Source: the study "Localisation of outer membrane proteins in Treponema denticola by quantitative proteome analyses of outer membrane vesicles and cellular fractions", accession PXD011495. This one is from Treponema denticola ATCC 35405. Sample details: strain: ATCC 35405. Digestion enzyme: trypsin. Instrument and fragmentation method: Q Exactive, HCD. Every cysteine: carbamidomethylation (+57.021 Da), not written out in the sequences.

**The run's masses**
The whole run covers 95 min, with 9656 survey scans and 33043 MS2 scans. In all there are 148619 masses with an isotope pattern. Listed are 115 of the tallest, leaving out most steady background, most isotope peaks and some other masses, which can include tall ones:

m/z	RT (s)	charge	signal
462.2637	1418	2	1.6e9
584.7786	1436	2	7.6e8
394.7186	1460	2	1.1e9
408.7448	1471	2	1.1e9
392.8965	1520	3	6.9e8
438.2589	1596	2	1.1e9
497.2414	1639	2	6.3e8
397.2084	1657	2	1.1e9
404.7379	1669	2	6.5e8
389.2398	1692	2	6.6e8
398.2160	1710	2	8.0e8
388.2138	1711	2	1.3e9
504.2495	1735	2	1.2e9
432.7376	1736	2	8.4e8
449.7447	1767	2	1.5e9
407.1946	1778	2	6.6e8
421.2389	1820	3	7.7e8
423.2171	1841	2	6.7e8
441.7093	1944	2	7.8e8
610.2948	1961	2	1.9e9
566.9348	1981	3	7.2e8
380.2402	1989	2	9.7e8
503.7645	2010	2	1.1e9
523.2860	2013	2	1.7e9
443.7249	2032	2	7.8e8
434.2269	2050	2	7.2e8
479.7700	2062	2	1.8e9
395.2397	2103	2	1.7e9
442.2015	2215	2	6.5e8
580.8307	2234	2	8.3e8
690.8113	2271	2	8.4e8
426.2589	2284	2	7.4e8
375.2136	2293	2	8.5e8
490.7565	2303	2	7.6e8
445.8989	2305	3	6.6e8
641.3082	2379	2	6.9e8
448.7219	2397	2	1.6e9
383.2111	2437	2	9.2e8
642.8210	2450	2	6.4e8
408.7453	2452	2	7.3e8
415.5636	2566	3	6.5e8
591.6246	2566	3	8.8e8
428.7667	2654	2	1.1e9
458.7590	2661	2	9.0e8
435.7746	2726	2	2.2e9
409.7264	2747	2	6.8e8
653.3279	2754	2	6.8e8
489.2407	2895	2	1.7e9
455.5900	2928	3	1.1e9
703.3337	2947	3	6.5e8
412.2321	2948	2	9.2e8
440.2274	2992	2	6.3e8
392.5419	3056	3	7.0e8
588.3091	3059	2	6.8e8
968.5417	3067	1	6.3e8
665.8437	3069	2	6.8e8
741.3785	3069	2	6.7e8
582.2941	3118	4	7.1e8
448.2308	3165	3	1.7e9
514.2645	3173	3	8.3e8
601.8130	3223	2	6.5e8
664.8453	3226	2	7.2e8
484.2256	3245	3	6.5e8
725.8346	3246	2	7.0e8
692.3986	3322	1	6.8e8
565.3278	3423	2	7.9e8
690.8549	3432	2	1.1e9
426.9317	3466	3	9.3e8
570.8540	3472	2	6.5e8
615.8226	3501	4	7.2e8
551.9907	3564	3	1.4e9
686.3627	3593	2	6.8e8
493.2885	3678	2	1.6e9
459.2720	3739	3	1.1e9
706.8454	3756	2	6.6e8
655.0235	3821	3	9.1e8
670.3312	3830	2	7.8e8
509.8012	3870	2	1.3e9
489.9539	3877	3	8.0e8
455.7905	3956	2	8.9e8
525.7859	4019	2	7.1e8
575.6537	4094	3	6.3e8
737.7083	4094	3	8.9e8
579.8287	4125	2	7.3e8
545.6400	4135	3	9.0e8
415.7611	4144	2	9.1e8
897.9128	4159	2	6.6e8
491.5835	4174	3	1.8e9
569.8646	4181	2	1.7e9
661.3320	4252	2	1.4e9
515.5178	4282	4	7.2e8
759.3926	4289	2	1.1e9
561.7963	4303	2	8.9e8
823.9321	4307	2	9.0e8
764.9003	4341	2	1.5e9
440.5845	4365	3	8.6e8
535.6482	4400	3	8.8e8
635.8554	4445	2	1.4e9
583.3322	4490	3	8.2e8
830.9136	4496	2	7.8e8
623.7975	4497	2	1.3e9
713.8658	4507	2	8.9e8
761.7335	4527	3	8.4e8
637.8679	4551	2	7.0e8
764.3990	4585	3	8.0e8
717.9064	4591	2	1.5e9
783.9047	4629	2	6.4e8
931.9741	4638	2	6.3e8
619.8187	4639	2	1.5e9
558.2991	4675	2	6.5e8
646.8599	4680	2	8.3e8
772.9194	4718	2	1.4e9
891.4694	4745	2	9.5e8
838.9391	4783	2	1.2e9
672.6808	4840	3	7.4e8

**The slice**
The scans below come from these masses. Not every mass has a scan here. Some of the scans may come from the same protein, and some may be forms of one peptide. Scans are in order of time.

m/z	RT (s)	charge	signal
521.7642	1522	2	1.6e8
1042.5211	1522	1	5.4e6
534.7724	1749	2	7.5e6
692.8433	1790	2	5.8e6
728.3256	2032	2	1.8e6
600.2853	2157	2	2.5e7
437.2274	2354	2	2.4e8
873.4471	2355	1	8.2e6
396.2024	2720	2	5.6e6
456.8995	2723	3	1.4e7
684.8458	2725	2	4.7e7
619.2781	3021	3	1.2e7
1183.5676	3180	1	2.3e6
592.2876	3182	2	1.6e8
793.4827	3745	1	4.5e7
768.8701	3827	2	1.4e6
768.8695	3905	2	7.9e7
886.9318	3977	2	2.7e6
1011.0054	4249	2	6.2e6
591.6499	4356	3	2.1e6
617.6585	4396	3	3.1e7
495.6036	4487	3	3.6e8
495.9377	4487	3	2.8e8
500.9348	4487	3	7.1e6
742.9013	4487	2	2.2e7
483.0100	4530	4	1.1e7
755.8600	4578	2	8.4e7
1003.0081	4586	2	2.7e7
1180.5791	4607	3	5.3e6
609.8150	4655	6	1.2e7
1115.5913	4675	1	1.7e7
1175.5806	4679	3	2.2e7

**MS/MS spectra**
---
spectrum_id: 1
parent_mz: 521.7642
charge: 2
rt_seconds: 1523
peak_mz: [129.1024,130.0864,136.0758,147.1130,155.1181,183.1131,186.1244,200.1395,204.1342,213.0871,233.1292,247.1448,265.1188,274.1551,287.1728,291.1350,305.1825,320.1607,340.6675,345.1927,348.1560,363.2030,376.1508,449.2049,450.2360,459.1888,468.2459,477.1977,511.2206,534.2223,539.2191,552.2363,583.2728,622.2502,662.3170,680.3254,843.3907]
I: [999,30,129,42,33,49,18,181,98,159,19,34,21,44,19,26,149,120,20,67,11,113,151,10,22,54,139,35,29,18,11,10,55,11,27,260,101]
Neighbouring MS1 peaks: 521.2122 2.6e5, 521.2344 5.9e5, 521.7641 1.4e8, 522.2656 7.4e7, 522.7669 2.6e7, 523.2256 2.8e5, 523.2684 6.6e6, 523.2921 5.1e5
Annotated peaks: y_1-H2O+ 129.1024 | y_1-NH3+ 130.0864 | Imm-Y 136.0758 | y_1+ 147.1130 | b_2-NH3+ 183.1131 | y_2-H2O+ 186.1244 | b_2+ 200.1395 | y_2+ 204.1342 | internal PD 213.0871 | internal YT 265.1188 | y_3-H2O+ 287.1728 | y_3+ 305.1825 | y_6++ 340.6675 | b_3-H2O+ 345.1927 | b_3+ 363.2030 | internal YPD 376.1508 | y_4-H2O+ 450.2360 | y_4+ 468.2459 | internal PDYT 477.1977 | internal PDYTG 534.2223 | y_5+ 583.2728 | y_6-H2O+ 662.3170 | y_6+ 680.3254 | y_7+ 843.3907
Best match: AKYPDYTGK
How sure: 0.99

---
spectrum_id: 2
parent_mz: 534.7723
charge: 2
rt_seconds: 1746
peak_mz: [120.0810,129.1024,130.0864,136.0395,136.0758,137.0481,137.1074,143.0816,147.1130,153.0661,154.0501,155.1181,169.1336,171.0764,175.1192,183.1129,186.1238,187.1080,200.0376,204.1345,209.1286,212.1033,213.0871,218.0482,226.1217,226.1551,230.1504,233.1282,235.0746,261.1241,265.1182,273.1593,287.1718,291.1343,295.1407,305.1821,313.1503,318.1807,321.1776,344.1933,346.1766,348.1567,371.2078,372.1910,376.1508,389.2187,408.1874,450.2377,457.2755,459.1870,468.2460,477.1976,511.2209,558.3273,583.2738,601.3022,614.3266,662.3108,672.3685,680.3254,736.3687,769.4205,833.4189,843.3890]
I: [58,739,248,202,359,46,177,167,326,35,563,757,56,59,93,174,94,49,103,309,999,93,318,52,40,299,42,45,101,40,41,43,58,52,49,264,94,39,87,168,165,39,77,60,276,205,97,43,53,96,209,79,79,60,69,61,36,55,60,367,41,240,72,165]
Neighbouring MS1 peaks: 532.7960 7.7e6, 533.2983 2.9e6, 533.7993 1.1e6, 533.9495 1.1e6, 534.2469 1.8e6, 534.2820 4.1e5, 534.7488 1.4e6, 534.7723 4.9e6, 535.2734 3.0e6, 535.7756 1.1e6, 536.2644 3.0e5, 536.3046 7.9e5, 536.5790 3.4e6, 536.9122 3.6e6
Compared with scan 1, this peptide measures about 26.02 Da heavier. Recurring here: that scan's y_1+, y_2+, y_3+, y_4+, y_5+, y_6+ and y_7+. Shifted by that mass: that scan's b_2+ to 226.1551, b_3+ to 389.2187.
Annotated peaks: y_1-H2O+ 129.1024 | y_1-NH3+ 130.0864 | Imm-Y 136.0758 | y_1+ 147.1130 | y_2-H2O+ 186.1238 | y_2-NH3+ 187.1080 | y_2+ 204.1345 | b_2-NH3+ 209.1286 | internal PD 213.0871 | b_2+ 226.1551 | internal YP-CO 233.1282 | internal YP 261.1241 | internal YT 265.1182 | y_3-H2O+ 287.1718 | y_3+ 305.1821 | b_3-H2O+ 371.2078 | b_3-NH3+ 372.1910 | internal YPD 376.1508 | b_3+ 389.2187 | y_4-H2O+ 450.2377 | y_4+ 468.2460 | internal PDYT 477.1976 | y_5+ 583.2738 | b_5+ 601.3022 | y_6-H2O+ 662.3108 | y_6+ 680.3254 | y_7+ 843.3890
Best match: [Delta:H(2)C(2)]-AKYPDYTGK
How sure: 0.90

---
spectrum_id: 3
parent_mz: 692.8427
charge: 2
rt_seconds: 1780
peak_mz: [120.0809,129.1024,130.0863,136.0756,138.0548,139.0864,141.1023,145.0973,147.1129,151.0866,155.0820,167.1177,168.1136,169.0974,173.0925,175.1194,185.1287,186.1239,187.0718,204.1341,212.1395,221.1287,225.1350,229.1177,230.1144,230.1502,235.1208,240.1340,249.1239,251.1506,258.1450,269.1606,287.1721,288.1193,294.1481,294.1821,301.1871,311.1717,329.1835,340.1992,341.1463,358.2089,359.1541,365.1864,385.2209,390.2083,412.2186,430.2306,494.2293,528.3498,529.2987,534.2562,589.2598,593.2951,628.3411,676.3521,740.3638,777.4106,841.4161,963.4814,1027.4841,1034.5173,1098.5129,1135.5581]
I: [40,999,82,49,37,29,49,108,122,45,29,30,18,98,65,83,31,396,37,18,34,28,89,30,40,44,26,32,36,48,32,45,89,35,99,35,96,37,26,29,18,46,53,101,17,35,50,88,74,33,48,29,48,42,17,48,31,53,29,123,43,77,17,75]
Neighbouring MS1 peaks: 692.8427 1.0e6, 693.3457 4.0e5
Annotated peaks: Imm-F 120.0809 | y_1-H2O+ 129.1024 | y_1-NH3+ 130.0863 | y_1+ 147.1129 | b_2-H2O+ 168.1136 | b_2-NH3+ 169.0974 | b_2+ 186.1239 | internal TAG 230.1144 | y_2-CH4SO+ 230.1502 | b_3-H2O+ 269.1606 | b_3+ 287.1721 | internal GET 288.1193 | y_2+ 294.1481 | y_3-CH4SO+ 301.1871 | b_4-H2O+ 340.1992 | b_4+ 358.2089 | internal TAGE 359.1541 | y_3+ 365.1864 | y_4-CH4SO+ 430.2306 | y_4+ 494.2293 | y_5-CH4SO+ 529.2987 | y_5+ 593.2951 | y_6+ 740.3638 | y_7-CH4SO+ 777.4106 | y_7+ 841.4161 | y_9-CH4SO+ 963.4814 | y_9+ 1027.4841 | y_10-CH4SO+ 1034.5173 | y_10+ 1098.5129 | y_11-CH4SO+ 1135.5581
Best match: GKTAGETFVEAM[Oxidation]K
How sure: 0.99

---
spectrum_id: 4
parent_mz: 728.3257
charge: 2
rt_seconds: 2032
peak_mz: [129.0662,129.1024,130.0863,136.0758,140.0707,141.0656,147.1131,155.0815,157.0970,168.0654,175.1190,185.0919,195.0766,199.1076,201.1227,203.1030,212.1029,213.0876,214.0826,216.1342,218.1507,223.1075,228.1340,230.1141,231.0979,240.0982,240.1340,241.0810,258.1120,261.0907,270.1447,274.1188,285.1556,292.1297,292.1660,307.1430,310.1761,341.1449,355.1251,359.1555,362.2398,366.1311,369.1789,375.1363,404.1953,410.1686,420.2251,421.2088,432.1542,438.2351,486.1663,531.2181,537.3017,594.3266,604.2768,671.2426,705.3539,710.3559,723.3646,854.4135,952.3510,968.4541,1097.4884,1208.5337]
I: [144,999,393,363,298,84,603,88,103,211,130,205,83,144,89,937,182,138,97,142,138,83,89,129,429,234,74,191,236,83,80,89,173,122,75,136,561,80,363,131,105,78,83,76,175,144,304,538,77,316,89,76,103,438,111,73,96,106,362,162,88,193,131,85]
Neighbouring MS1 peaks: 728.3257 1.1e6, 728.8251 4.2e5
Annotated peaks: y_1-H2O+ 129.1024 | y_1-NH3+ 130.0863 | Imm-Y 136.0758 | y_1+ 147.1131 | internal GV 157.0970 | a_2+ 203.1030 | b_2-H2O+ 213.0876 | internal VQ 228.1340 | b_2+ 231.0979 | internal ME 261.0907 | internal GVQ 285.1556 | internal QY 292.1297 | y_2-H2O+ 292.1660 | y_2+ 310.1761 | b_3-H2O+ 341.1449 | b_3+ 359.1555 | internal ENM 375.1363 | y_3-H2O+ 420.2251 | y_3-NH3+ 421.2088 | internal NMEG 432.1542 | y_3+ 438.2351 | y_4+ 537.3017 | y_5+ 594.3266 | y_10-H2O++ 604.2768 | y_6-H2O+ 705.3539 | y_6+ 723.3646 | y_7+ 854.4135 | y_8+ 968.4541 | y_9+ 1097.4884 | y_10-NH3+ 1208.5337
Best match: TEQENMEGVQYK
How sure: 0.99

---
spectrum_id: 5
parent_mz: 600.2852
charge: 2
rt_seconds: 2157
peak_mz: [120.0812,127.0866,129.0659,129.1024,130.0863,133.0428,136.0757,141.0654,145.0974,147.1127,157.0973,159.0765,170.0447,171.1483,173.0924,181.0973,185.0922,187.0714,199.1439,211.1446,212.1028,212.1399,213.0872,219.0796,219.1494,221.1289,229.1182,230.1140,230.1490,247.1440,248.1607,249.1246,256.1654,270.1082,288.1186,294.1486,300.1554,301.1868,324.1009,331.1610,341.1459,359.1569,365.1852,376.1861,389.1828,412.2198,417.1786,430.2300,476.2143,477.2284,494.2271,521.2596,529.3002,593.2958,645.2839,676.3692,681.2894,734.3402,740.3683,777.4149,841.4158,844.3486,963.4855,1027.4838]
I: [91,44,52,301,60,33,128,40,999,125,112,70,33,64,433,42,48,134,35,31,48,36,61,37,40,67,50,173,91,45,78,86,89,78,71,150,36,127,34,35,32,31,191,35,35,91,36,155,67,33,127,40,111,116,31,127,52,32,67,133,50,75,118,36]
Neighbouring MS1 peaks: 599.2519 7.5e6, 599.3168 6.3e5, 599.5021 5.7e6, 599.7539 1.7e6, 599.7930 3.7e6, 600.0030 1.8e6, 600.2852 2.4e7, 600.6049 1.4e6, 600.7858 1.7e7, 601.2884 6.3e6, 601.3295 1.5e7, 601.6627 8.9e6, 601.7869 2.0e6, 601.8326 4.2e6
Relative to scan 3, the neutral mass is about 185.12 Da lighter. The peaks in common include scan 3's y_1+, y_2+, y_3+, y_4+, y_5+, y_6+, y_7+ and y_9+. Moved by the same mass: scan 3's b_4+ to 173.0924 (b_2+ here).
Annotated peaks: Imm-F 120.0812 | internal AG 129.0659 | y_1-H2O+ 129.1024 | y_1-NH3+ 130.0863 | a_2+ 145.0974 | y_1+ 147.1127 | internal GE-CO 159.0765 | b_2+ 173.0924 | internal GE 187.0714 | b_3-H2O+ 212.1028 | internal AM[Oxidation] 219.0796 | internal FV-CO 219.1494 | internal TF-CO 221.1289 | internal VE 229.1182 | b_3+ 230.1140 | y_2-CH4SO+ 230.1490 | internal FV 247.1440 | internal TF 249.1246 | internal GET-H2O 270.1082 | internal GET 288.1186 | y_2+ 294.1486 | internal VEA 300.1554 | y_3-CH4SO+ 301.1868 | a_4+ 331.1610 | b_4-H2O+ 341.1459 | b_4+ 359.1569 | y_3+ 365.1852 | internal FVE 376.1861 | y_4-CH4SO+ 430.2300 | y_4-H2O+ 476.2143 | y_4+ 494.2271 | y_5-CH4SO+ 529.3002 | y_5+ 593.2958 | y_6-CH4SO+ 676.3692 | y_6+ 740.3683 | y_7-CH4SO+ 777.4149 | y_7+ 841.4158 | y_9-CH4SO+ 963.4855 | y_9+ 1027.4838
Best match: TAGETFVEAM[Oxidation]K
How sure: 0.99

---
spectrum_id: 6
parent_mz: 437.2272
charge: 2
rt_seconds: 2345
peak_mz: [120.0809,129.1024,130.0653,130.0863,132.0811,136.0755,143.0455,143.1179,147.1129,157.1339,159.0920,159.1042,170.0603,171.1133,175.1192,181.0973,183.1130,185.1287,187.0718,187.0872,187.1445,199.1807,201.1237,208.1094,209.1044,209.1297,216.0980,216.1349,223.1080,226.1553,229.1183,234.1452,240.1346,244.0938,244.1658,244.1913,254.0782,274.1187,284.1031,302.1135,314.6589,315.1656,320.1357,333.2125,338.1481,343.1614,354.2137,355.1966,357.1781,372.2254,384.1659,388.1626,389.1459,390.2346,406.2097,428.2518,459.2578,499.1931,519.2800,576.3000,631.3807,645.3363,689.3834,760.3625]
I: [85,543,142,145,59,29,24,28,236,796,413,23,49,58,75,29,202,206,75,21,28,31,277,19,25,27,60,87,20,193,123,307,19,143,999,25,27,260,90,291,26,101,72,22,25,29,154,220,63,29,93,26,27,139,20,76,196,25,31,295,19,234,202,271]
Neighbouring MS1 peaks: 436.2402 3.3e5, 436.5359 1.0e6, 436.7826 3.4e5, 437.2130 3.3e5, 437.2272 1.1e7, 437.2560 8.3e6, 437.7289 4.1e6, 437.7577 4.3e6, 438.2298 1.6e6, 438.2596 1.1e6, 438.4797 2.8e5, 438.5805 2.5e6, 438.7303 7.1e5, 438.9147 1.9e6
Annotated peaks: y_1-H2O+ 129.1024 | y_1-NH3+ 130.0863 | y_1+ 147.1129 | Imm-W 159.0920 | a_2+ 201.1237 | y_2-H2O+ 226.1553 | b_2+ 229.1183 | y_2+ 244.1658 | y_5-NH3++ 314.6589 | y_3-H2O+ 354.2137 | y_3-NH3+ 355.1966 | y_3+ 372.2254 | internal DWS 389.1459 | y_4+ 459.2578 | y_5+ 645.3363 | y_6+ 760.3625
Best match: IDWSQPK
How sure: 0.99

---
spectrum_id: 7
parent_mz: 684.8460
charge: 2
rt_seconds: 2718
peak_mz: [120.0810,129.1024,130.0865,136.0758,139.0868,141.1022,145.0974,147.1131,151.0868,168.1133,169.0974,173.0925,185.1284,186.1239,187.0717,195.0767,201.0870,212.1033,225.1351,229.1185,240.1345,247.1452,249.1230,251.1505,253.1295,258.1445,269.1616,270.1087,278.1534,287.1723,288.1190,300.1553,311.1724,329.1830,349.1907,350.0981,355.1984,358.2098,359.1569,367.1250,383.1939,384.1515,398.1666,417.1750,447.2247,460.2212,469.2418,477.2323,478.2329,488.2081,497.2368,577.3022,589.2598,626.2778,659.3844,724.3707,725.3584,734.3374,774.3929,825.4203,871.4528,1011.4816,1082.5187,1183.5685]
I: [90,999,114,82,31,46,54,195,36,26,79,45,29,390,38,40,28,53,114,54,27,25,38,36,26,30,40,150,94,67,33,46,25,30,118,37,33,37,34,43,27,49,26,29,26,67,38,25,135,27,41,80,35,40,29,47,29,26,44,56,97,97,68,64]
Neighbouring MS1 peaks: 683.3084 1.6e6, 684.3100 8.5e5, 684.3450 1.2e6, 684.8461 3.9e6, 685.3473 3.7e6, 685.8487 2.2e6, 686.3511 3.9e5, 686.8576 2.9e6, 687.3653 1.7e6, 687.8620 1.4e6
Compared with scan 3, the neutral mass is about 15.99 Da lighter. The peaks in common include scan 3's b_2+, b_3+, b_4+ and y_1+. Shifted by that mass: that scan's y_2+ to 278.1534, y_3+ to 349.1907, y_4+ to 478.2329, y_5+ to 577.3022, y_6+ to 724.3707.
Annotated peaks: Imm-F 120.0810 | y_1-H2O+ 129.1024 | y_1-NH3+ 130.0865 | internal TA-CO 145.0974 | y_1+ 147.1131 | b_2-H2O+ 168.1133 | b_2-NH3+ 169.0974 | internal TA 173.0925 | b_2+ 186.1239 | internal GE 187.0717 | internal EA 201.0870 | internal VE 229.1185 | internal FV 247.1452 | internal TF 249.1230 | b_3-H2O+ 269.1616 | internal GET-H2O 270.1087 | y_2+ 278.1534 | b_3+ 287.1723 | internal GET 288.1190 | internal VEA 300.1553 | y_3+ 349.1907 | b_4+ 358.2098 | internal TAGE 359.1569 | internal FVEA 447.2247 | y_4-H2O+ 460.2212 | internal ETFV 477.2323 | y_4+ 478.2329 | y_9-H2O++ 497.2368 | y_5+ 577.3022 | y_6+ 724.3707 | y_7+ 825.4203 | y_9+ 1011.4816 | y_10+ 1082.5187 | y_11+ 1183.5685
Best match: GKTAGETFVEAMK
How sure: 0.99

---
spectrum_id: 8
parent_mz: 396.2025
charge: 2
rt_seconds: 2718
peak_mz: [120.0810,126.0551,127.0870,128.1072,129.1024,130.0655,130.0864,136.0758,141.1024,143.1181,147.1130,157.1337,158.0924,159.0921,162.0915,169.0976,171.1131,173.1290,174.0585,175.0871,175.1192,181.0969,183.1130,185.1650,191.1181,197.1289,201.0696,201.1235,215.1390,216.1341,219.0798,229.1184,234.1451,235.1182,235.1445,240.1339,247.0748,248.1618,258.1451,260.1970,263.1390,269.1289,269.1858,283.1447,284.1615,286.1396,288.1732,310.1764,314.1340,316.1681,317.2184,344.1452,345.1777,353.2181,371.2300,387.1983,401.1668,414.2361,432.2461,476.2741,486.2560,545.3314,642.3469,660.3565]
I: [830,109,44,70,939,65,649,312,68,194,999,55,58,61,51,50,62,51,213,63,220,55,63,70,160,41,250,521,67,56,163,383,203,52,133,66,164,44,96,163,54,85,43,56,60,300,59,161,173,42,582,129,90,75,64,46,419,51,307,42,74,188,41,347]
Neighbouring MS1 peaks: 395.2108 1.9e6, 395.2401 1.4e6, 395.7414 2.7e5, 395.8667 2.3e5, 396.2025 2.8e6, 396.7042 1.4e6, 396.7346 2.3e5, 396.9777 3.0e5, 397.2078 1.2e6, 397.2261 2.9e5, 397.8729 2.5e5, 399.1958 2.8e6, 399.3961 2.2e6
Annotated peaks: y_1-H2O+ 129.1024 | y_1-NH3+ 130.0864 | y_1+ 147.1130 | a_2+ 219.0798 | b_2+ 247.0748 | y_2+ 260.1970 | internal IDG 286.1396 | y_3+ 317.2184 | internal DID 344.1452 | prec-H2O++ 387.1983 | internal DIDG 401.1668 | y_4-H2O+ 414.2361 | y_4+ 432.2461 | y_5+ 545.3314 | y_6-H2O+ 642.3469 | y_6+ 660.3565
Best match: MDIDGIK
How sure: 0.98

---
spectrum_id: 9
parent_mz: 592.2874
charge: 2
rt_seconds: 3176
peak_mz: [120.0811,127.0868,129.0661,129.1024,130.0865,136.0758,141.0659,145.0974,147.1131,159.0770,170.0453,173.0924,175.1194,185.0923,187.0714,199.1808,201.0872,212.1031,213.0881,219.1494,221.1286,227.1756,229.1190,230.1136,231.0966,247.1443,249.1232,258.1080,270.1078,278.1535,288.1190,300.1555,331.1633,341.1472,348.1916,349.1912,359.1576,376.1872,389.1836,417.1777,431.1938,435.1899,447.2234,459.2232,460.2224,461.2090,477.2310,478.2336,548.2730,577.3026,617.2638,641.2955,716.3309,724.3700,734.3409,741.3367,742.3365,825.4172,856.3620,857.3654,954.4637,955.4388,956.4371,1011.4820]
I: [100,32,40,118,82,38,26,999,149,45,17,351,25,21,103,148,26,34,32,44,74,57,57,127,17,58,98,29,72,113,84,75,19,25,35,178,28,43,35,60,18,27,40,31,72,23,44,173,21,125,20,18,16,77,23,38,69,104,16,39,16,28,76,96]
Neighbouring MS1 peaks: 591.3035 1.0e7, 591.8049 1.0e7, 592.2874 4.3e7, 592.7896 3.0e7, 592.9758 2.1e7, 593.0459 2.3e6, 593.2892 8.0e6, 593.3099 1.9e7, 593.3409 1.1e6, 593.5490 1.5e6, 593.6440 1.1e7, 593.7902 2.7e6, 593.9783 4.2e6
Against scan 5, this peptide measures about 16.00 Da lighter. Recurring here: scan 5's b_2+, b_3+, b_4+ and y_1+. Moved by the same mass: that scan's y_2+ to 278.1535, y_3+ to 349.1912, y_4+ to 478.2336, y_5+ to 577.3026, y_6+ to 724.3700.
Annotated peaks: Imm-F 120.0811 | internal AG 129.0661 | y_1-H2O+ 129.1024 | y_1-NH3+ 130.0865 | a_2+ 145.0974 | y_1+ 147.1131 | internal GE-CO 159.0770 | b_2+ 173.0924 | internal GE 187.0714 | internal EA 201.0872 | b_3-H2O+ 212.1031 | internal ET-H2O 213.0881 | internal FV-CO 219.1494 | internal TF-CO 221.1286 | internal VE 229.1190 | b_3+ 230.1136 | internal ET 231.0966 | internal FV 247.1443 | internal TF 249.1232 | internal AGE 258.1080 | internal GET-H2O 270.1078 | y_2+ 278.1535 | internal GET 288.1190 | internal VEA 300.1555 | a_4+ 331.1633 | b_4-H2O+ 341.1472 | internal TFV 348.1916 | y_3+ 349.1912 | b_4+ 359.1576 | internal FVE 376.1872 | internal VEAM 431.1938 | internal GETF 435.1899 | internal FVEA 447.2234 | y_4-H2O+ 460.2224 | y_4-NH3+ 461.2090 | y_4+ 478.2336 | y_5+ 577.3026 | y_6+ 724.3700 | y_7+ 825.4172 | y_8+ 954.4637 | y_9+ 1011.4820
Best match: TAGETFVEAMK
How sure: 0.99

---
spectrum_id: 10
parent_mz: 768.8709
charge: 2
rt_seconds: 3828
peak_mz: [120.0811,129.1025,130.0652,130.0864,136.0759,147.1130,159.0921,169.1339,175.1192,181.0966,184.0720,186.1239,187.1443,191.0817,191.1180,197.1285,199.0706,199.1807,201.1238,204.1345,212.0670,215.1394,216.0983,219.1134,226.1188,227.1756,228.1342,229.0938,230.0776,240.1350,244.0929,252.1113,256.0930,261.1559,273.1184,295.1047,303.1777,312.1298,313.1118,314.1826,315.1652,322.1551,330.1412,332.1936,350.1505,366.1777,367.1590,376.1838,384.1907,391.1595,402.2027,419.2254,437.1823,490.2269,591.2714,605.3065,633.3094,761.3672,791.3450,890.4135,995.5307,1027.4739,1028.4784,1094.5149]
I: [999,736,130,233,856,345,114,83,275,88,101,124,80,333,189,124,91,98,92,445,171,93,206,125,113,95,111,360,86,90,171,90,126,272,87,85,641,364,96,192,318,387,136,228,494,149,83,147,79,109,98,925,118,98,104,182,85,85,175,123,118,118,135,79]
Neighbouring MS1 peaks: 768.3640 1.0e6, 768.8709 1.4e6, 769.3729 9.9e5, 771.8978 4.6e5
Annotated peaks: Imm-F 120.0811 | y_1-H2O+ 129.1025 | y_1-NH3+ 130.0864 | y_1+ 147.1130 | b_2-NH3+ 212.0670 | b_2+ 229.0938 | y_2+ 261.1559 | b_3-H2O+ 312.1298 | b_3-NH3+ 313.1118 | b_3+ 330.1412 | y_3+ 376.1838 | internal FDQ 391.1595 | y_4+ 490.2269 | y_5+ 591.2714 | y_9+ 1094.5149
Best match: NNTIFDQLTNDNK
How sure: 0.99

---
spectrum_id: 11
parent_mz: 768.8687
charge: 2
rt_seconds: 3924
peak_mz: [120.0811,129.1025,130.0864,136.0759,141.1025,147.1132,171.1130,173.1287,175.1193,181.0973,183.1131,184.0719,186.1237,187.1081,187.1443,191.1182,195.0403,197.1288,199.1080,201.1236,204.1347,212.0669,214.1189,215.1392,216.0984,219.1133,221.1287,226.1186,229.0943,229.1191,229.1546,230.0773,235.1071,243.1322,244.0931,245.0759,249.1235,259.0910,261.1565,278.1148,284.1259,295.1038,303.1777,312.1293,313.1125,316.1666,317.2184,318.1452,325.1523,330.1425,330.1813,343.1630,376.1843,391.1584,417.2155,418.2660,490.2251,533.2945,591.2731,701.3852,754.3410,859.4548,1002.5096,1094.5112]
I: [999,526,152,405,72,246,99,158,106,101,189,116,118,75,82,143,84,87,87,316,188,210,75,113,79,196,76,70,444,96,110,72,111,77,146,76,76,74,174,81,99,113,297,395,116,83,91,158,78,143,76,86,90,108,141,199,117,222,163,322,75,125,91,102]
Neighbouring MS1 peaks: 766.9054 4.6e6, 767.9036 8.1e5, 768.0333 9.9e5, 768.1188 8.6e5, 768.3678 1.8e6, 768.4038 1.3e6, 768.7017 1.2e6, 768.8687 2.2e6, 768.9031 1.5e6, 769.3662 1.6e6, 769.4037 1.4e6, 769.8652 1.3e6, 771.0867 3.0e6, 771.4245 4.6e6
Same precursor as scan 10, but 2 min later. Recurring here: that scan's b_2+, b_3+, y_1+, y_2+, y_3+, y_4+, y_5+ and y_9+.
Annotated peaks: Imm-F 120.0811 | y_1-H2O+ 129.1025 | y_1-NH3+ 130.0864 | y_1+ 147.1132 | b_2-NH3+ 212.0669 | b_2+ 229.0943 | y_2+ 261.1565 | b_3-H2O+ 312.1293 | b_3-NH3+ 313.1125 | b_3+ 330.1425 | y_3+ 376.1843 | y_4+ 490.2251 | y_5+ 591.2731 | y_9+ 1094.5112
Best match: NNTIFDQLTNDNK
How sure: 0.99

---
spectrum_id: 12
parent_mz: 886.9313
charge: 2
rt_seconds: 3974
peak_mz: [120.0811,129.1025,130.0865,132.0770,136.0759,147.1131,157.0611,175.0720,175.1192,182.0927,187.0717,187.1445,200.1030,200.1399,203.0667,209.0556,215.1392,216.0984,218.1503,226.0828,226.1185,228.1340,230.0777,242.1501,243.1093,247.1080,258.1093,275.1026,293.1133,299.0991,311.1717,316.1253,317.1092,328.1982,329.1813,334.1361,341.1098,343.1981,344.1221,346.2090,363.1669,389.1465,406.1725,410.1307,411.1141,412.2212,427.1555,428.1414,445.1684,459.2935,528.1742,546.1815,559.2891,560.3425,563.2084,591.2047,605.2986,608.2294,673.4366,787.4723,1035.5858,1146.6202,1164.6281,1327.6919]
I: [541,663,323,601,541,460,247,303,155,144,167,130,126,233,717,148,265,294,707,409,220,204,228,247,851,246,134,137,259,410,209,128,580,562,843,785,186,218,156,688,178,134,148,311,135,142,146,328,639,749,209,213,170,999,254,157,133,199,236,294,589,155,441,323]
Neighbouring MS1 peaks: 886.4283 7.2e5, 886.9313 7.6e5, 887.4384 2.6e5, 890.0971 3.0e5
Annotated peaks: Imm-F 120.0811 | y_1-H2O+ 129.1025 | y_1-NH3+ 130.0865 | Imm-Y 136.0759 | y_1+ 147.1131 | a_2+ 175.0720 | internal IT-CO 187.1445 | internal QA 200.1030 | y_2-H2O+ 200.1399 | b_2+ 203.0667 | internal IT 215.1392 | internal TN 216.0984 | y_2+ 218.1503 | internal NI 228.1340 | internal DN 230.0777 | internal LQ 242.1501 | internal NQ 243.1093 | internal YE-H2O 275.1026 | internal YE 293.1133 | b_3-H2O+ 299.0991 | b_3+ 317.1092 | y_3-H2O+ 328.1982 | y_3-NH3+ 329.1813 | internal TLQ 343.1981 | y_3+ 346.2090 | internal FTN 363.1669 | internal NQY 406.1725 | b_4-H2O+ 427.1555 | b_4-NH3+ 428.1414 | b_4+ 445.1684 | y_4+ 459.2935 | y_5+ 560.3425 | b_5-NH3+ 591.2047 | b_5+ 608.2294 | y_7+ 787.4723 | y_9+ 1035.5858 | y_10-H2O+ 1146.6202 | y_10+ 1164.6281 | y_11+ 1327.6919
Best match: SDNQYEFTNITLQAK as its M+1 isotope
How sure: 0.99

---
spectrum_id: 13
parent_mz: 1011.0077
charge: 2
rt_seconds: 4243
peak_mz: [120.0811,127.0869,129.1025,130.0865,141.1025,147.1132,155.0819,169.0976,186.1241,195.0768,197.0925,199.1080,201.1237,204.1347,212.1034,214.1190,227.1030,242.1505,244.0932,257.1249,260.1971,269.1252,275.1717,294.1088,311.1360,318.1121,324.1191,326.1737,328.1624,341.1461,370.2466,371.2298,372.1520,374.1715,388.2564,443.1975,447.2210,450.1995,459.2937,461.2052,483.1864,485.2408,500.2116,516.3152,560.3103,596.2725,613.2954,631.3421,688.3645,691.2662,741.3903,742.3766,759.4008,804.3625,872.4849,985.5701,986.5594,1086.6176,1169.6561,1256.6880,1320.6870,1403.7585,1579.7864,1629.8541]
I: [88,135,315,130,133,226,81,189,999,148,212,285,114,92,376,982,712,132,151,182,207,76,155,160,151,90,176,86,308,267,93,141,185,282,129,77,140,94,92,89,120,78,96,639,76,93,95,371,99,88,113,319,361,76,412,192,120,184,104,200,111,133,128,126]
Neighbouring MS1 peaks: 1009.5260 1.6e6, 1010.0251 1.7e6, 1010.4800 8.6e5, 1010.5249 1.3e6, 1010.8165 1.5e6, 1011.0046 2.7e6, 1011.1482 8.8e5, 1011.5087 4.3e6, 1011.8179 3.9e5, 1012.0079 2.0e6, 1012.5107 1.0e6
Annotated peaks: Imm-F 120.0811 | y_1-H2O+ 129.1025 | y_1-NH3+ 130.0865 | y_1+ 147.1132 | a_2+ 186.1241 | b_2-NH3+ 197.0925 | internal PE-CO 199.1080 | internal NP 212.1034 | b_2+ 214.1190 | internal PE 227.1030 | internal IQ 242.1505 | internal QD 244.0932 | internal GAQ 257.1249 | y_2+ 260.1971 | b_3-NH3+ 311.1360 | b_3+ 328.1624 | internal NPE 341.1461 | y_3-H2O+ 370.2466 | y_3-NH3+ 371.2298 | internal QDGA 372.1520 | internal PEF 374.1715 | y_3+ 388.2564 | y_4+ 459.2937 | internal PEFS 461.2052 | y_5+ 516.3152 | y_6+ 631.3421 | y_7-H2O+ 741.3903 | y_7-NH3+ 742.3766 | y_7+ 759.4008 | y_8+ 872.4849 | y_9+ 985.5701 | y_10+ 1086.6176 | y_11-CH4SO+ 1169.6561 | y_12-CH4SO+ 1256.6880 | y_12+ 1320.6870 | y_13-CH4SO+ 1403.7585 | y_15-CH4SO+ 1629.8541
Best match: NVNPEFSM[Oxidation]TLIQDGAQIK
How sure: 0.99

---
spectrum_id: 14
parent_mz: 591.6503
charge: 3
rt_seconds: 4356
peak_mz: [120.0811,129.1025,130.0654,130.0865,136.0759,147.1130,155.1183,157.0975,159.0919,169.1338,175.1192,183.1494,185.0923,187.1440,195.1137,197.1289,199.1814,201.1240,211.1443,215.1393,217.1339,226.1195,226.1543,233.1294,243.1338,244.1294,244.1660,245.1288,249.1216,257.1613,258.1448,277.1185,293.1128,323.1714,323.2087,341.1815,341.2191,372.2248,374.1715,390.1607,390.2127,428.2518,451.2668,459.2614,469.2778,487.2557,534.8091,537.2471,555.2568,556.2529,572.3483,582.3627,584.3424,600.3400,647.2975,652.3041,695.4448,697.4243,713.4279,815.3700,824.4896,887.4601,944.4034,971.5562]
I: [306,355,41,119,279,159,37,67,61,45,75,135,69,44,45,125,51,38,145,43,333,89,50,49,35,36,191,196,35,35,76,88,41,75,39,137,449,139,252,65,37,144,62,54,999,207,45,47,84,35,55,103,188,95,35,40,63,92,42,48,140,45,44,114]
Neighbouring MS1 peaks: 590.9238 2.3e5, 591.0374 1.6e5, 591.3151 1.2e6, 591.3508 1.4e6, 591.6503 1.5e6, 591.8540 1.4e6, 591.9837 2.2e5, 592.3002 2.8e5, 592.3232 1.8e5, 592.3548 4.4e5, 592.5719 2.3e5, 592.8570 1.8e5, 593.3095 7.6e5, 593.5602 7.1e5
Annotated peaks: y_1-H2O+ 129.1025 | y_1-NH3+ 130.0865 | Imm-Y 136.0759 | y_1+ 147.1130 | Imm-W 159.0919 | internal GVS-H2O 226.1195 | y_2-H2O+ 226.1543 | internal GVS 244.1294 | y_2+ 244.1660 | y_3-H2O+ 323.2087 | internal GVSP 341.1815 | y_3+ 341.2191 | y_4+ 428.2518 | b_4-H2O+ 555.2568 | y_6+ 584.3424 | y_11++ 600.3400 | b_5-H2O+ 652.3041 | y_7+ 697.4243 | b_6-H2O+ 815.3700
Best match: EWKEPYEILGVSPPK as its M+1 isotope
How sure: 0.99

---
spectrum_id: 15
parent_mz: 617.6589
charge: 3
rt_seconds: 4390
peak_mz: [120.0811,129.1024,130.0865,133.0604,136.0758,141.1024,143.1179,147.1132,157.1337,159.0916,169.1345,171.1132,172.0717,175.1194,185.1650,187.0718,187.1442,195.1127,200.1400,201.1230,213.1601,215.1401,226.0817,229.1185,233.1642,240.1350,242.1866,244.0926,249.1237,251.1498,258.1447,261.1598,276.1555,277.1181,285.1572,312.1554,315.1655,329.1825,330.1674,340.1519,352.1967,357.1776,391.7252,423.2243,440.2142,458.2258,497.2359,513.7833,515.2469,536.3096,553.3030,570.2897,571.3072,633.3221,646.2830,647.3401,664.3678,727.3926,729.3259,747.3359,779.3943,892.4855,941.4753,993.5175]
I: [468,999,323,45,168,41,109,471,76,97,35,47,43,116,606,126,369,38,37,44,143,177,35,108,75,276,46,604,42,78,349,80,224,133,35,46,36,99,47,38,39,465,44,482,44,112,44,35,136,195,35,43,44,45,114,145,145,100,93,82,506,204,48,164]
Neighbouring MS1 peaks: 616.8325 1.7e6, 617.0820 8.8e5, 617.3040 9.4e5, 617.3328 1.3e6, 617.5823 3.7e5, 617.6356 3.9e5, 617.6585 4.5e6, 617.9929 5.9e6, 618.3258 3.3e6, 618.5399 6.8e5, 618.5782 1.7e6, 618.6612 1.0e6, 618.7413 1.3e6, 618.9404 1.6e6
Annotated peaks: Imm-F 120.0811 | y_1-H2O+ 129.1024 | y_1-NH3+ 130.0865 | y_1+ 147.1132 | a_2+ 185.1650 | internal EG 187.0718 | internal TL-CO 187.1442 | internal LD-CO 201.1230 | b_2+ 213.1601 | internal TL 215.1401 | internal LD 229.1185 | internal LF-CO 233.1642 | internal IK 242.1866 | internal DQ 244.0926 | internal FE-CO 249.1237 | y_2-H2O+ 258.1447 | internal LF 261.1598 | y_2+ 276.1555 | internal FE 277.1181 | internal TLD-H2O 312.1554 | internal KEA 329.1825 | internal TLD 330.1674 | internal LDQ 357.1776 | y_3+ 423.2243 | internal KEAE 458.2258 | y_4+ 536.3096 | y_5-NH3+ 647.3401 | y_5+ 664.3678 | b_7+ 727.3926 | y_6+ 779.3943 | y_7+ 892.4855 | b_9-H2O+ 941.4753 | y_8+ 993.5175
Best match: VIKEAEGMTLDQLFEK
How sure: 0.99

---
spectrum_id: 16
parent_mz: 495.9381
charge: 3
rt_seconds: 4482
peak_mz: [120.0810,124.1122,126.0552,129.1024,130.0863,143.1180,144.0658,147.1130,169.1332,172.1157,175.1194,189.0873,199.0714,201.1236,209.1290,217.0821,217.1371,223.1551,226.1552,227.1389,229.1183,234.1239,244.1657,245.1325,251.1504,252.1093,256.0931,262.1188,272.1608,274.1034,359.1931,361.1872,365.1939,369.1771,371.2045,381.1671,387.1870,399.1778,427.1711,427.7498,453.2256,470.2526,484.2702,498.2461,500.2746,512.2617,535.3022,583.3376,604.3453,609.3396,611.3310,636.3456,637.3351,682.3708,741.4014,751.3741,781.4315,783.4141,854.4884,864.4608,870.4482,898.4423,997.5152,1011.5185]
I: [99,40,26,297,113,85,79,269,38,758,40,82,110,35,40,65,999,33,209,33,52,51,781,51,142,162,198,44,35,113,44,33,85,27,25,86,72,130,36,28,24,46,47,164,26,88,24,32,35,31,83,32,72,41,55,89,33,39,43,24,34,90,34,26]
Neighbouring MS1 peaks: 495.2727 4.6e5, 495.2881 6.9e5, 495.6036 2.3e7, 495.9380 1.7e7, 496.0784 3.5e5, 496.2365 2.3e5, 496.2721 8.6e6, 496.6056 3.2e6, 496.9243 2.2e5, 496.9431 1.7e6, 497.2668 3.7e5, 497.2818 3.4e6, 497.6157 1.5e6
Annotated peaks: Imm-F 120.0810 | y_1-H2O+ 129.1024 | y_1-NH3+ 130.0863 | y_1+ 147.1130 | a_2+ 217.1371 | y_2-H2O+ 226.1552 | y_2-NH3+ 227.1389 | y_2+ 244.1657 | b_2+ 245.1325 | internal DTG-H2O 256.0931 | internal TGI 272.1608 | internal DTG 274.1034 | internal NFV 361.1872 | internal LHN 365.1939 | y_6++ 371.2045 | internal IDTG 387.1870 | internal HNF 399.1778 | y_7++ 427.7498 | b_9++ 498.2461 | internal LHNF 512.2617 | y_5+ 604.3453 | y_6+ 741.4014 | y_7+ 854.4884
Best match: MIDTGILHNFVPK as its M+1 isotope
How sure: 0.99

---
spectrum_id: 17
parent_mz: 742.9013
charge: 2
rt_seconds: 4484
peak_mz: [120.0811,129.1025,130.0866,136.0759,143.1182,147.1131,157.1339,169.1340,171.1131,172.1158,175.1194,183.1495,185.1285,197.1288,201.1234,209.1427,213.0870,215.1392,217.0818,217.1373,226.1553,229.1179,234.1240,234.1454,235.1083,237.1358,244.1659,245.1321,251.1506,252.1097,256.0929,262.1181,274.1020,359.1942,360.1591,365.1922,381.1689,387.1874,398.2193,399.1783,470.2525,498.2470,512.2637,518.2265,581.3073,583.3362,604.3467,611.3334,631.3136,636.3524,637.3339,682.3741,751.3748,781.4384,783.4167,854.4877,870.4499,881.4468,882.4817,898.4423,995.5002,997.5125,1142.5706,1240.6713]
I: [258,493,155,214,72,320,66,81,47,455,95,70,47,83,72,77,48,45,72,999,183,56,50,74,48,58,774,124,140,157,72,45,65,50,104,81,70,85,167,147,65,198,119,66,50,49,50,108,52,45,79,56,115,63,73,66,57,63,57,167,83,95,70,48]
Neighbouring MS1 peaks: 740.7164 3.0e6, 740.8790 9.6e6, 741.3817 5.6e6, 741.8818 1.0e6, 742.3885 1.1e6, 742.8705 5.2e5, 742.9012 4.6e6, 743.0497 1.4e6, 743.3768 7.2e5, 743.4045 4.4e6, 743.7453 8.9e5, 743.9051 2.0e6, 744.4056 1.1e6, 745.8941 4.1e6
Annotated peaks: Imm-F 120.0811 | y_1-H2O+ 129.1025 | y_1-NH3+ 130.0866 | internal GI-CO 143.1182 | y_1+ 147.1131 | internal VP-CO 169.1340 | internal GI 171.1131 | internal VP 197.1288 | internal ID-CO 201.1234 | internal DT 217.0818 | a_2+ 217.1373 | y_2-H2O+ 226.1553 | internal ID 229.1179 | internal NF-CO 234.1240 | y_2+ 244.1659 | b_2+ 245.1321 | internal LH 251.1506 | internal HN 252.1097 | internal DTG-H2O 256.0929 | internal NF 262.1181 | internal DTG 274.1020 | b_3+ 360.1591 | internal LHN 365.1922 | internal IDTG 387.1874 | internal HNF 399.1783 | internal HNFV 498.2470 | internal LHNF 512.2637 | b_5+ 518.2265 | y_5+ 604.3467 | b_6+ 631.3136 | y_7+ 854.4877 | b_9+ 995.5002 | b_10+ 1142.5706 | y_11+ 1240.6713
Best match: MIDTGILHNFVPK
How sure: 0.99

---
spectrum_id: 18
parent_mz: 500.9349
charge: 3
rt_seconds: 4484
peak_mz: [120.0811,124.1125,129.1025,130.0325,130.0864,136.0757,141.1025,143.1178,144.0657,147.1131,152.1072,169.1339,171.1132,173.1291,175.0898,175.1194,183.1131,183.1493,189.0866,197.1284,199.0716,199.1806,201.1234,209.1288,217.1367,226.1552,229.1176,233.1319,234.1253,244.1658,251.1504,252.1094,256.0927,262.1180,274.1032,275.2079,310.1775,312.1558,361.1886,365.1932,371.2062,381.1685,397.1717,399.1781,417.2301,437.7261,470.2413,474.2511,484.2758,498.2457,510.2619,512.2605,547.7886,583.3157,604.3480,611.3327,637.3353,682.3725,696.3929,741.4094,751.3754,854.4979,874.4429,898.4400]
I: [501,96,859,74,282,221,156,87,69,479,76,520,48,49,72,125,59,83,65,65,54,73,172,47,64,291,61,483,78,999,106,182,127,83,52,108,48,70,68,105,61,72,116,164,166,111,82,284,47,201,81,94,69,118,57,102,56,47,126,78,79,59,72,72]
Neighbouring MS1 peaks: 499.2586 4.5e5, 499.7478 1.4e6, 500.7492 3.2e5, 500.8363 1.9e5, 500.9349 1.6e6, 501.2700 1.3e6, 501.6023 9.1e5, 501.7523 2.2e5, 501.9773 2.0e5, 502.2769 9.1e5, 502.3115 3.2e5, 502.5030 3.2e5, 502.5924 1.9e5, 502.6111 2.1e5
Compared with scan 17, the neutral mass is about 15.99 Da heavier. Recurring here: scan 17's y_1+, y_2+, y_5+ and y_7+.
Annotated peaks: Imm-F 120.0811 | y_1-H2O+ 129.1025 | y_1-NH3+ 130.0864 | y_1+ 147.1131 | b_2-CH4SO+ 197.1284 | y_2-H2O+ 226.1552 | a_2+ 233.1319 | y_2+ 244.1658 | internal DTG-H2O 256.0927 | internal DTG 274.1032 | b_3-CH4SO+ 312.1558 | internal NFV 361.1886 | internal LHN 365.1932 | y_6++ 371.2062 | internal HNF 399.1781 | internal HNFV 498.2457 | internal LHNF 512.2605 | y_5+ 604.3480 | b_7-CH4SO+ 696.3929 | y_6+ 741.4094 | y_7+ 854.4979
Best match: M[Oxidation]IDTGILHNFVPK
How sure: 0.90

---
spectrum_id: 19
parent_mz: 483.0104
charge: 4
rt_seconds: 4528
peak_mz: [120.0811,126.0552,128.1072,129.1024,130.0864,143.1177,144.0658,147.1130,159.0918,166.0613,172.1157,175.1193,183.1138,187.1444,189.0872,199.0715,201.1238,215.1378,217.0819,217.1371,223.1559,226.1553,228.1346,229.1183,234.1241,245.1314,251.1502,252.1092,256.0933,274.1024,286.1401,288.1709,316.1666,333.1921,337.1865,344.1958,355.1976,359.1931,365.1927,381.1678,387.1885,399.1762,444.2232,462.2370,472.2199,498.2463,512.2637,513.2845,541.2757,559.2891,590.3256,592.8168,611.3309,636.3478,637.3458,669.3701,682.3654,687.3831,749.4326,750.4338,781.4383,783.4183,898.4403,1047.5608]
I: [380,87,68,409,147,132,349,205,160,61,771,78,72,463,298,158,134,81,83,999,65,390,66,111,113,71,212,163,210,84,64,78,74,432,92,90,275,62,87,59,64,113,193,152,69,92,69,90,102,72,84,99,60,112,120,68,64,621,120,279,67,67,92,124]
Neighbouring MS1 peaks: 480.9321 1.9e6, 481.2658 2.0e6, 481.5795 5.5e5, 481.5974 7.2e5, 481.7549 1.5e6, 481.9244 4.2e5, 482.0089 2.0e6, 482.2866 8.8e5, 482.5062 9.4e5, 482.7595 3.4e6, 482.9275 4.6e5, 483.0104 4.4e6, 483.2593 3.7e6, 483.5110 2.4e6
Annotated peaks: Imm-F 120.0811 | y_1-H2O+ 129.1024 | y_1-NH3+ 130.0864 | y_1+ 147.1130 | Imm-W 159.0918 | a_2+ 217.1371 | b_2+ 245.1314 | internal DTG-H2O 256.0933 | internal DTG 274.1024 | y_2-NH3+ 316.1666 | y_2+ 333.1921 | internal PKE-H2O 337.1865 | y_5++ 344.1958 | internal PKE 355.1976 | internal LHN 365.1927 | internal IDTG 387.1885 | internal HNF 399.1762 | y_3-H2O+ 444.2232 | y_3+ 462.2370 | b_9++ 498.2463 | internal LHNF 512.2637 | internal PKEW 541.2757 | y_4+ 590.3256 | y_9++ 592.8168 | y_5-H2O+ 669.3701 | y_5+ 687.3831 | y_8+ 1047.5608
Best match: MIDTGILHNFVPKEWK as its M+1 isotope
How sure: 0.99

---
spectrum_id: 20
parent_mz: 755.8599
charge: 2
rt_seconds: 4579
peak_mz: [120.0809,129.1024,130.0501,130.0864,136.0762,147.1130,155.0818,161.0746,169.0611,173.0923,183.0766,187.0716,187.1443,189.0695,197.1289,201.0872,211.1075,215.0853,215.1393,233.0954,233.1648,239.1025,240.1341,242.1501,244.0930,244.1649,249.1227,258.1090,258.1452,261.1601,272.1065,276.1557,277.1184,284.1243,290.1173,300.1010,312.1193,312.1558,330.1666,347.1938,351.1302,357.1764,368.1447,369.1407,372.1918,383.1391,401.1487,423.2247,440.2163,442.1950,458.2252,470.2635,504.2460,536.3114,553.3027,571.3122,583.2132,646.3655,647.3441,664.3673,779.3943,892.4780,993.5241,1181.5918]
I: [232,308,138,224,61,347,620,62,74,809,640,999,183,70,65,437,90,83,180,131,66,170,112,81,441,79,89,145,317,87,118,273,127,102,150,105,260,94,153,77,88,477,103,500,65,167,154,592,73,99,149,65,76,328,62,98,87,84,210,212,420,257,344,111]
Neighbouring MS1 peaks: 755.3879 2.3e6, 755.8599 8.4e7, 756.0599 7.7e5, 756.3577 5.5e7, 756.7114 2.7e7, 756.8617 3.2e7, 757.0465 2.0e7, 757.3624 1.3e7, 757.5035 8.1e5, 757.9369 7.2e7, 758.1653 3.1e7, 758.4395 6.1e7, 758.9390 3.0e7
Compared with scan 15, the neutral mass is about 340.25 Da lighter. Shared peaks include scan 15's y_1+, y_2+, y_3+, y_4+, y_5+, y_6+, y_7+ and y_8+.
Annotated peaks: Imm-F 120.0809 | y_1-H2O+ 129.1024 | y_1-NH3+ 130.0864 | y_1+ 147.1130 | internal GM-CO 161.0746 | internal EG-H2O 169.0611 | a_2+ 173.0923 | b_2-H2O+ 183.0766 | internal EG 187.0716 | internal TL-CO 187.1443 | internal GM 189.0695 | internal TL-H2O 197.1289 | b_2+ 201.0872 | internal MT-H2O 215.0853 | internal TL 215.1393 | internal MT 233.0954 | internal LF-CO 233.1648 | internal QL 242.1501 | internal DQ 244.0930 | internal FE-CO 249.1227 | internal AEG 258.1090 | y_2-H2O+ 258.1452 | internal LF 261.1601 | internal GMT-H2O 272.1065 | y_2+ 276.1557 | internal FE 277.1184 | internal GMT 290.1173 | b_3-H2O+ 312.1193 | internal TLD-H2O 312.1558 | internal TLD 330.1666 | internal LDQ 357.1764 | b_4-H2O+ 369.1407 | y_3+ 423.2247 | internal TLDQ 458.2252 | internal LDQL 470.2635 | internal DQLF 504.2460 | y_4+ 536.3114 | y_5-NH3+ 647.3441 | y_5+ 664.3673 | y_6+ 779.3943 | y_7+ 892.4780 | y_8+ 993.5241 | y_10+ 1181.5918
Best match: EAEGMTLDQLFEK
How sure: 0.99

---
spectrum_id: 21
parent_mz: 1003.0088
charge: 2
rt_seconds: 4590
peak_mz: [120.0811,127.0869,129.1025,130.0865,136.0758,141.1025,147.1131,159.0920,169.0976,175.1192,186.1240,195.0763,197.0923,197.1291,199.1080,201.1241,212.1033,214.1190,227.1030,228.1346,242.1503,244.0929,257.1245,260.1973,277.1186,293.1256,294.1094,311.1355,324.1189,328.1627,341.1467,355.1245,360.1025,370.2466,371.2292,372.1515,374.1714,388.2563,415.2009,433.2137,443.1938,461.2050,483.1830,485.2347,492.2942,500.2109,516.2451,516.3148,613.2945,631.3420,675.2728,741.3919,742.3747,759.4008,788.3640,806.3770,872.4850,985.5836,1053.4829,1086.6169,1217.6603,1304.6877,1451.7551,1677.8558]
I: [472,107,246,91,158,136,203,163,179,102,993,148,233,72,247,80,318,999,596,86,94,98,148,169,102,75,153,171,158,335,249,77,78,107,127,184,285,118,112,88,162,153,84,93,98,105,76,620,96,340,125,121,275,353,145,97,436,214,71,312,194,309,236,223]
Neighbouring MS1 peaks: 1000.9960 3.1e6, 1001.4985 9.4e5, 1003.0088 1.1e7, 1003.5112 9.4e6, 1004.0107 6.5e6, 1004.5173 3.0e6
Against scan 13, this peptide measures about 16.00 Da lighter. Shared peaks include scan 13's y_1+, y_2+, y_3+, y_5+, y_6+, y_7+, y_8+ and y_10+. Shifted by that mass: scan 13's y_12+ to 1304.6877.
Annotated peaks: Imm-F 120.0811 | y_1-H2O+ 129.1025 | y_1-NH3+ 130.0865 | y_1+ 147.1131 | a_2+ 186.1240 | b_2-NH3+ 197.0923 | internal PE-CO 199.1080 | internal NP 212.1033 | b_2+ 214.1190 | internal PE 227.1030 | internal IQ 242.1503 | internal QD 244.0929 | internal GAQ 257.1245 | y_2+ 260.1973 | internal EF 277.1186 | b_3-NH3+ 311.1355 | b_3+ 328.1627 | internal NPE 341.1467 | y_3-H2O+ 370.2466 | y_3-NH3+ 371.2292 | internal QDGA 372.1515 | internal PEF 374.1714 | y_3+ 388.2563 | internal SMTL 433.2137 | internal PEFS 461.2050 | y_5+ 516.3148 | y_6+ 631.3420 | y_7-H2O+ 741.3919 | y_7-NH3+ 742.3747 | y_7+ 759.4008 | b_7+ 788.3640 | y_8+ 872.4850 | y_10+ 1086.6169 | y_11+ 1217.6603 | y_12+ 1304.6877 | y_13+ 1451.7551 | y_15+ 1677.8558
Best match: NVNPEFSMTLIQDGAQIK
How sure: 0.99

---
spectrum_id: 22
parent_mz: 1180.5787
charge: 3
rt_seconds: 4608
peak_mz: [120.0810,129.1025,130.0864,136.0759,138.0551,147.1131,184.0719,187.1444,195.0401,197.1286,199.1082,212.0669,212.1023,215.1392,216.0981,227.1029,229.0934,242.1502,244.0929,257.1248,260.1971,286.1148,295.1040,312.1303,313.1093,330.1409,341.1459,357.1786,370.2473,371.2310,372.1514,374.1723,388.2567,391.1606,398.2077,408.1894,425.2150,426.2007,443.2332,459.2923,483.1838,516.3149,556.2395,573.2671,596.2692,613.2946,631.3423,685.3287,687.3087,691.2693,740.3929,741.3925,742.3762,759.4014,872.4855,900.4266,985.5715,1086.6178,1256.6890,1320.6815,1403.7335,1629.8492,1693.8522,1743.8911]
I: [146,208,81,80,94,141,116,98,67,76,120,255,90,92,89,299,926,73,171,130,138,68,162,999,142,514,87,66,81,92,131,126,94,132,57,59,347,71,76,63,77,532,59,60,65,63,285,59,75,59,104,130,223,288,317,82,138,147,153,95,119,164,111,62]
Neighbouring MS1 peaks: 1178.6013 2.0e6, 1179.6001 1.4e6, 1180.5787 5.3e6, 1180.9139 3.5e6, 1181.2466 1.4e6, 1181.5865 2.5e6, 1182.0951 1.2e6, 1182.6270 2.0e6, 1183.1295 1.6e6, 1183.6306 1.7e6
Annotated peaks: Imm-F 120.0810 | y_1-H2O+ 129.1025 | y_1-NH3+ 130.0864 | y_1+ 147.1131 | internal TI-CO 187.1444 | internal TI-H2O 197.1286 | internal PE-CO 199.1082 | b_2-NH3+ 212.0669 | internal NP 212.1023 | internal TI 215.1392 | internal NT 216.0981 | internal PE 227.1029 | b_2+ 229.0934 | internal QL 242.1502 | internal DQ 244.0929 | internal GAQ 257.1248 | y_2+ 260.1971 | b_3-H2O+ 312.1303 | b_3+ 330.1409 | internal NPE 341.1459 | internal DQL 357.1786 | y_3-H2O+ 370.2473 | y_3-NH3+ 371.2310 | internal QDGA 372.1514 | internal PEF 374.1723 | y_3+ 388.2567 | internal FDQ 391.1606 | b_4-H2O+ 425.2150 | b_4-NH3+ 426.2007 | y_4+ 459.2923 | y_5+ 516.3149 | b_5-NH3+ 573.2671 | y_6+ 631.3423 | b_6-H2O+ 687.3087 | y_7-H2O+ 741.3925 | y_7-NH3+ 742.3762 | y_7+ 759.4014 | y_8+ 872.4855 | y_9+ 985.5715 | y_10+ 1086.6178 | y_12-CH4SO+ 1256.6890 | y_12+ 1320.6815 | y_15-CH4SO+ 1629.8492 | y_15+ 1693.8522 | y_16-CH4SO+ 1743.8911
Best match: NNTIFDQLTNDNKNVNPEFSM[Oxidation]TLIQDGAQIK as its M+1 isotope
How sure: 0.90

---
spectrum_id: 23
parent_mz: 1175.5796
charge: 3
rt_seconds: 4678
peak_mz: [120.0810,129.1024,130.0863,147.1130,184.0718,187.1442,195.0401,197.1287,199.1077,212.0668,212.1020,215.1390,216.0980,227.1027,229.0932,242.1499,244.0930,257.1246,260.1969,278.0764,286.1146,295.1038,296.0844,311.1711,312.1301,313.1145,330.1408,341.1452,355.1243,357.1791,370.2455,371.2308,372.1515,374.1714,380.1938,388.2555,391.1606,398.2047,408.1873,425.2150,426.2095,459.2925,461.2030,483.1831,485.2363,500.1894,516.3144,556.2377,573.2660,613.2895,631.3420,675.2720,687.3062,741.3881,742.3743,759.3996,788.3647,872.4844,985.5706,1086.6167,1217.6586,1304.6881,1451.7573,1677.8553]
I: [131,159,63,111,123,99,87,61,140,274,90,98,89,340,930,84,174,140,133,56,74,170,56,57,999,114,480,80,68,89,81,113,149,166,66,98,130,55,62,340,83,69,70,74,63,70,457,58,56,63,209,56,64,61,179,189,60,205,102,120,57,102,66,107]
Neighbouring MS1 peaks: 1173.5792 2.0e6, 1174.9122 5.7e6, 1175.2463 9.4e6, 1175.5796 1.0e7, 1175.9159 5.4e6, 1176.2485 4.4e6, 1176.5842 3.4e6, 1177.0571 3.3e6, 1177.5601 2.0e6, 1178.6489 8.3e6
Annotated peaks: Imm-F 120.0810 | y_1-H2O+ 129.1024 | y_1-NH3+ 130.0863 | y_1+ 147.1130 | internal TI-CO 187.1442 | internal TI-H2O 197.1287 | internal PE-CO 199.1077 | b_2-NH3+ 212.0668 | internal NP 212.1020 | internal TI 215.1390 | internal NT 216.0980 | internal PE 227.1027 | b_2+ 229.0932 | internal QL 242.1499 | internal DQ 244.0930 | internal GAQ 257.1246 | y_2+ 260.1969 | internal VNP 311.1711 | b_3-H2O+ 312.1301 | b_3-NH3+ 313.1145 | b_3+ 330.1408 | internal NPE 341.1452 | internal DQL 357.1791 | y_3-H2O+ 370.2455 | y_3-NH3+ 371.2308 | internal QDGA 372.1515 | internal PEF 374.1714 | y_3+ 388.2555 | internal FDQ 391.1606 | b_4-H2O+ 425.2150 | y_4+ 459.2925 | internal PEFS 461.2030 | y_5+ 516.3144 | b_5-NH3+ 573.2660 | y_6+ 631.3420 | b_6-H2O+ 687.3062 | y_7-H2O+ 741.3881 | y_7-NH3+ 742.3743 | y_7+ 759.3996 | y_8+ 872.4844 | y_9+ 985.5706 | y_10+ 1086.6167 | y_11+ 1217.6586 | y_12+ 1304.6881 | y_13+ 1451.7573 | y_15+ 1677.8553
Best match: NNTIFDQLTNDNKNVNPEFSMTLIQDGAQIK as its M+2 isotope
How sure: 0.75
Other contenders: NNTIFDQLTNDNKN[Deamidated]VNPEFSMTLIQDGAQIK as its M+1 isotope (prob. 0.05); NNTIFDQLTNDNKNVN[Deamidated]PEFSMTLIQDGAQIK as its M+1 isotope (prob. 0.05)

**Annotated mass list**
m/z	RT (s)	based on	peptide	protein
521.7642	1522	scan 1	AKYPDYTGK	Lipoprotein (Q73RA5)
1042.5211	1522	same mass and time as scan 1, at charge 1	AKYPDYTGK	Lipoprotein (Q73RA5)
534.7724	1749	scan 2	[Delta:H(2)C(2)]-AKYPDYTGK	Lipoprotein (Q73RA5)
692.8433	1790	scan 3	GKTAGETFVEAM[Oxidation]K	Lipoprotein (Q73RA5)
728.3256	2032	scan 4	TEQENMEGVQYK	Uncharacterized protein (Q73QE2)
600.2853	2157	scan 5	TAGETFVEAM[Oxidation]K	Lipoprotein (Q73RA5)
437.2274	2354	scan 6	IDWSQPK	Lipoprotein (Q73RA5)
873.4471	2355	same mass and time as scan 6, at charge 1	IDWSQPK	Lipoprotein (Q73RA5)
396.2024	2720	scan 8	MDIDGIK	Uncharacterized protein (Q73QE2)
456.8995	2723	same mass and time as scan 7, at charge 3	GKTAGETFVEAMK	Lipoprotein (Q73RA5)
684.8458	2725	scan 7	GKTAGETFVEAMK	Lipoprotein (Q73RA5)
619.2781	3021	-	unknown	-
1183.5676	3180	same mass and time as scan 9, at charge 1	TAGETFVEAMK	Lipoprotein (Q73RA5)
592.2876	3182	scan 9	TAGETFVEAMK	Lipoprotein (Q73RA5)
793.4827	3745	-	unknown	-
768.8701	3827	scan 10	NNTIFDQLTNDNK	Lipoprotein (Q73RA5)
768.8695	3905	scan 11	NNTIFDQLTNDNK	Lipoprotein (Q73RA5)
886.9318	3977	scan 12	SDNQYEFTNITLQAK as its M+1 isotope	Uncharacterized protein (Q73QE2)
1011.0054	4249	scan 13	NVNPEFSM[Oxidation]TLIQDGAQIK	Lipoprotein (Q73RA5)
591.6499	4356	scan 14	EWKEPYEILGVSPPK as its M+1 isotope	Uncharacterized protein (Q73QE2)
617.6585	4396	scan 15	VIKEAEGMTLDQLFEK	Lipoprotein (Q73RA5)
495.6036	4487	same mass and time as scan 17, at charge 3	MIDTGILHNFVPK	Lipoprotein (Q73RA5)
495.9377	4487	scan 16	MIDTGILHNFVPK as its M+1 isotope	Lipoprotein (Q73RA5)
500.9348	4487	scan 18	M[Oxidation]IDTGILHNFVPK	Lipoprotein (Q73RA5)
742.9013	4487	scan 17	MIDTGILHNFVPK	Lipoprotein (Q73RA5)
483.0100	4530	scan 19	MIDTGILHNFVPKEWK as its M+1 isotope	Lipoprotein (Q73RA5)
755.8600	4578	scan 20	EAEGMTLDQLFEK	Lipoprotein (Q73RA5)
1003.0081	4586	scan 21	NVNPEFSMTLIQDGAQIK	Lipoprotein (Q73RA5)
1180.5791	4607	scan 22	NNTIFDQLTNDNKNVNPEFSM[Oxidation]TLIQDGAQIK as its M+1 isotope	Lipoprotein (Q73RA5)
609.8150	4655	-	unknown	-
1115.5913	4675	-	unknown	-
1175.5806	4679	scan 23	NNTIFDQLTNDNKNVNPEFSMTLIQDGAQIK as its M+2 isotope (uncertain)	Lipoprotein (Q73RA5)

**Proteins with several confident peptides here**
- Scans 1, 2, 3, 5, 6, 7, 9, 10, 11, 13, 15, 16, 17, 18, 19, 20, 21, 22 and 23: 11 peptides of Lipoprotein (TDE_0186, Q73RA5). These scans cover residues 33-48, 67-126 and 129-144 of its 441 residues.
- Scans 4, 8, 12 and 14: 4 peptides of Uncharacterized protein (TDE_0501, Q73QE2). These scans cover residues 163-169, 271-285 and 326-352 of its 375 residues.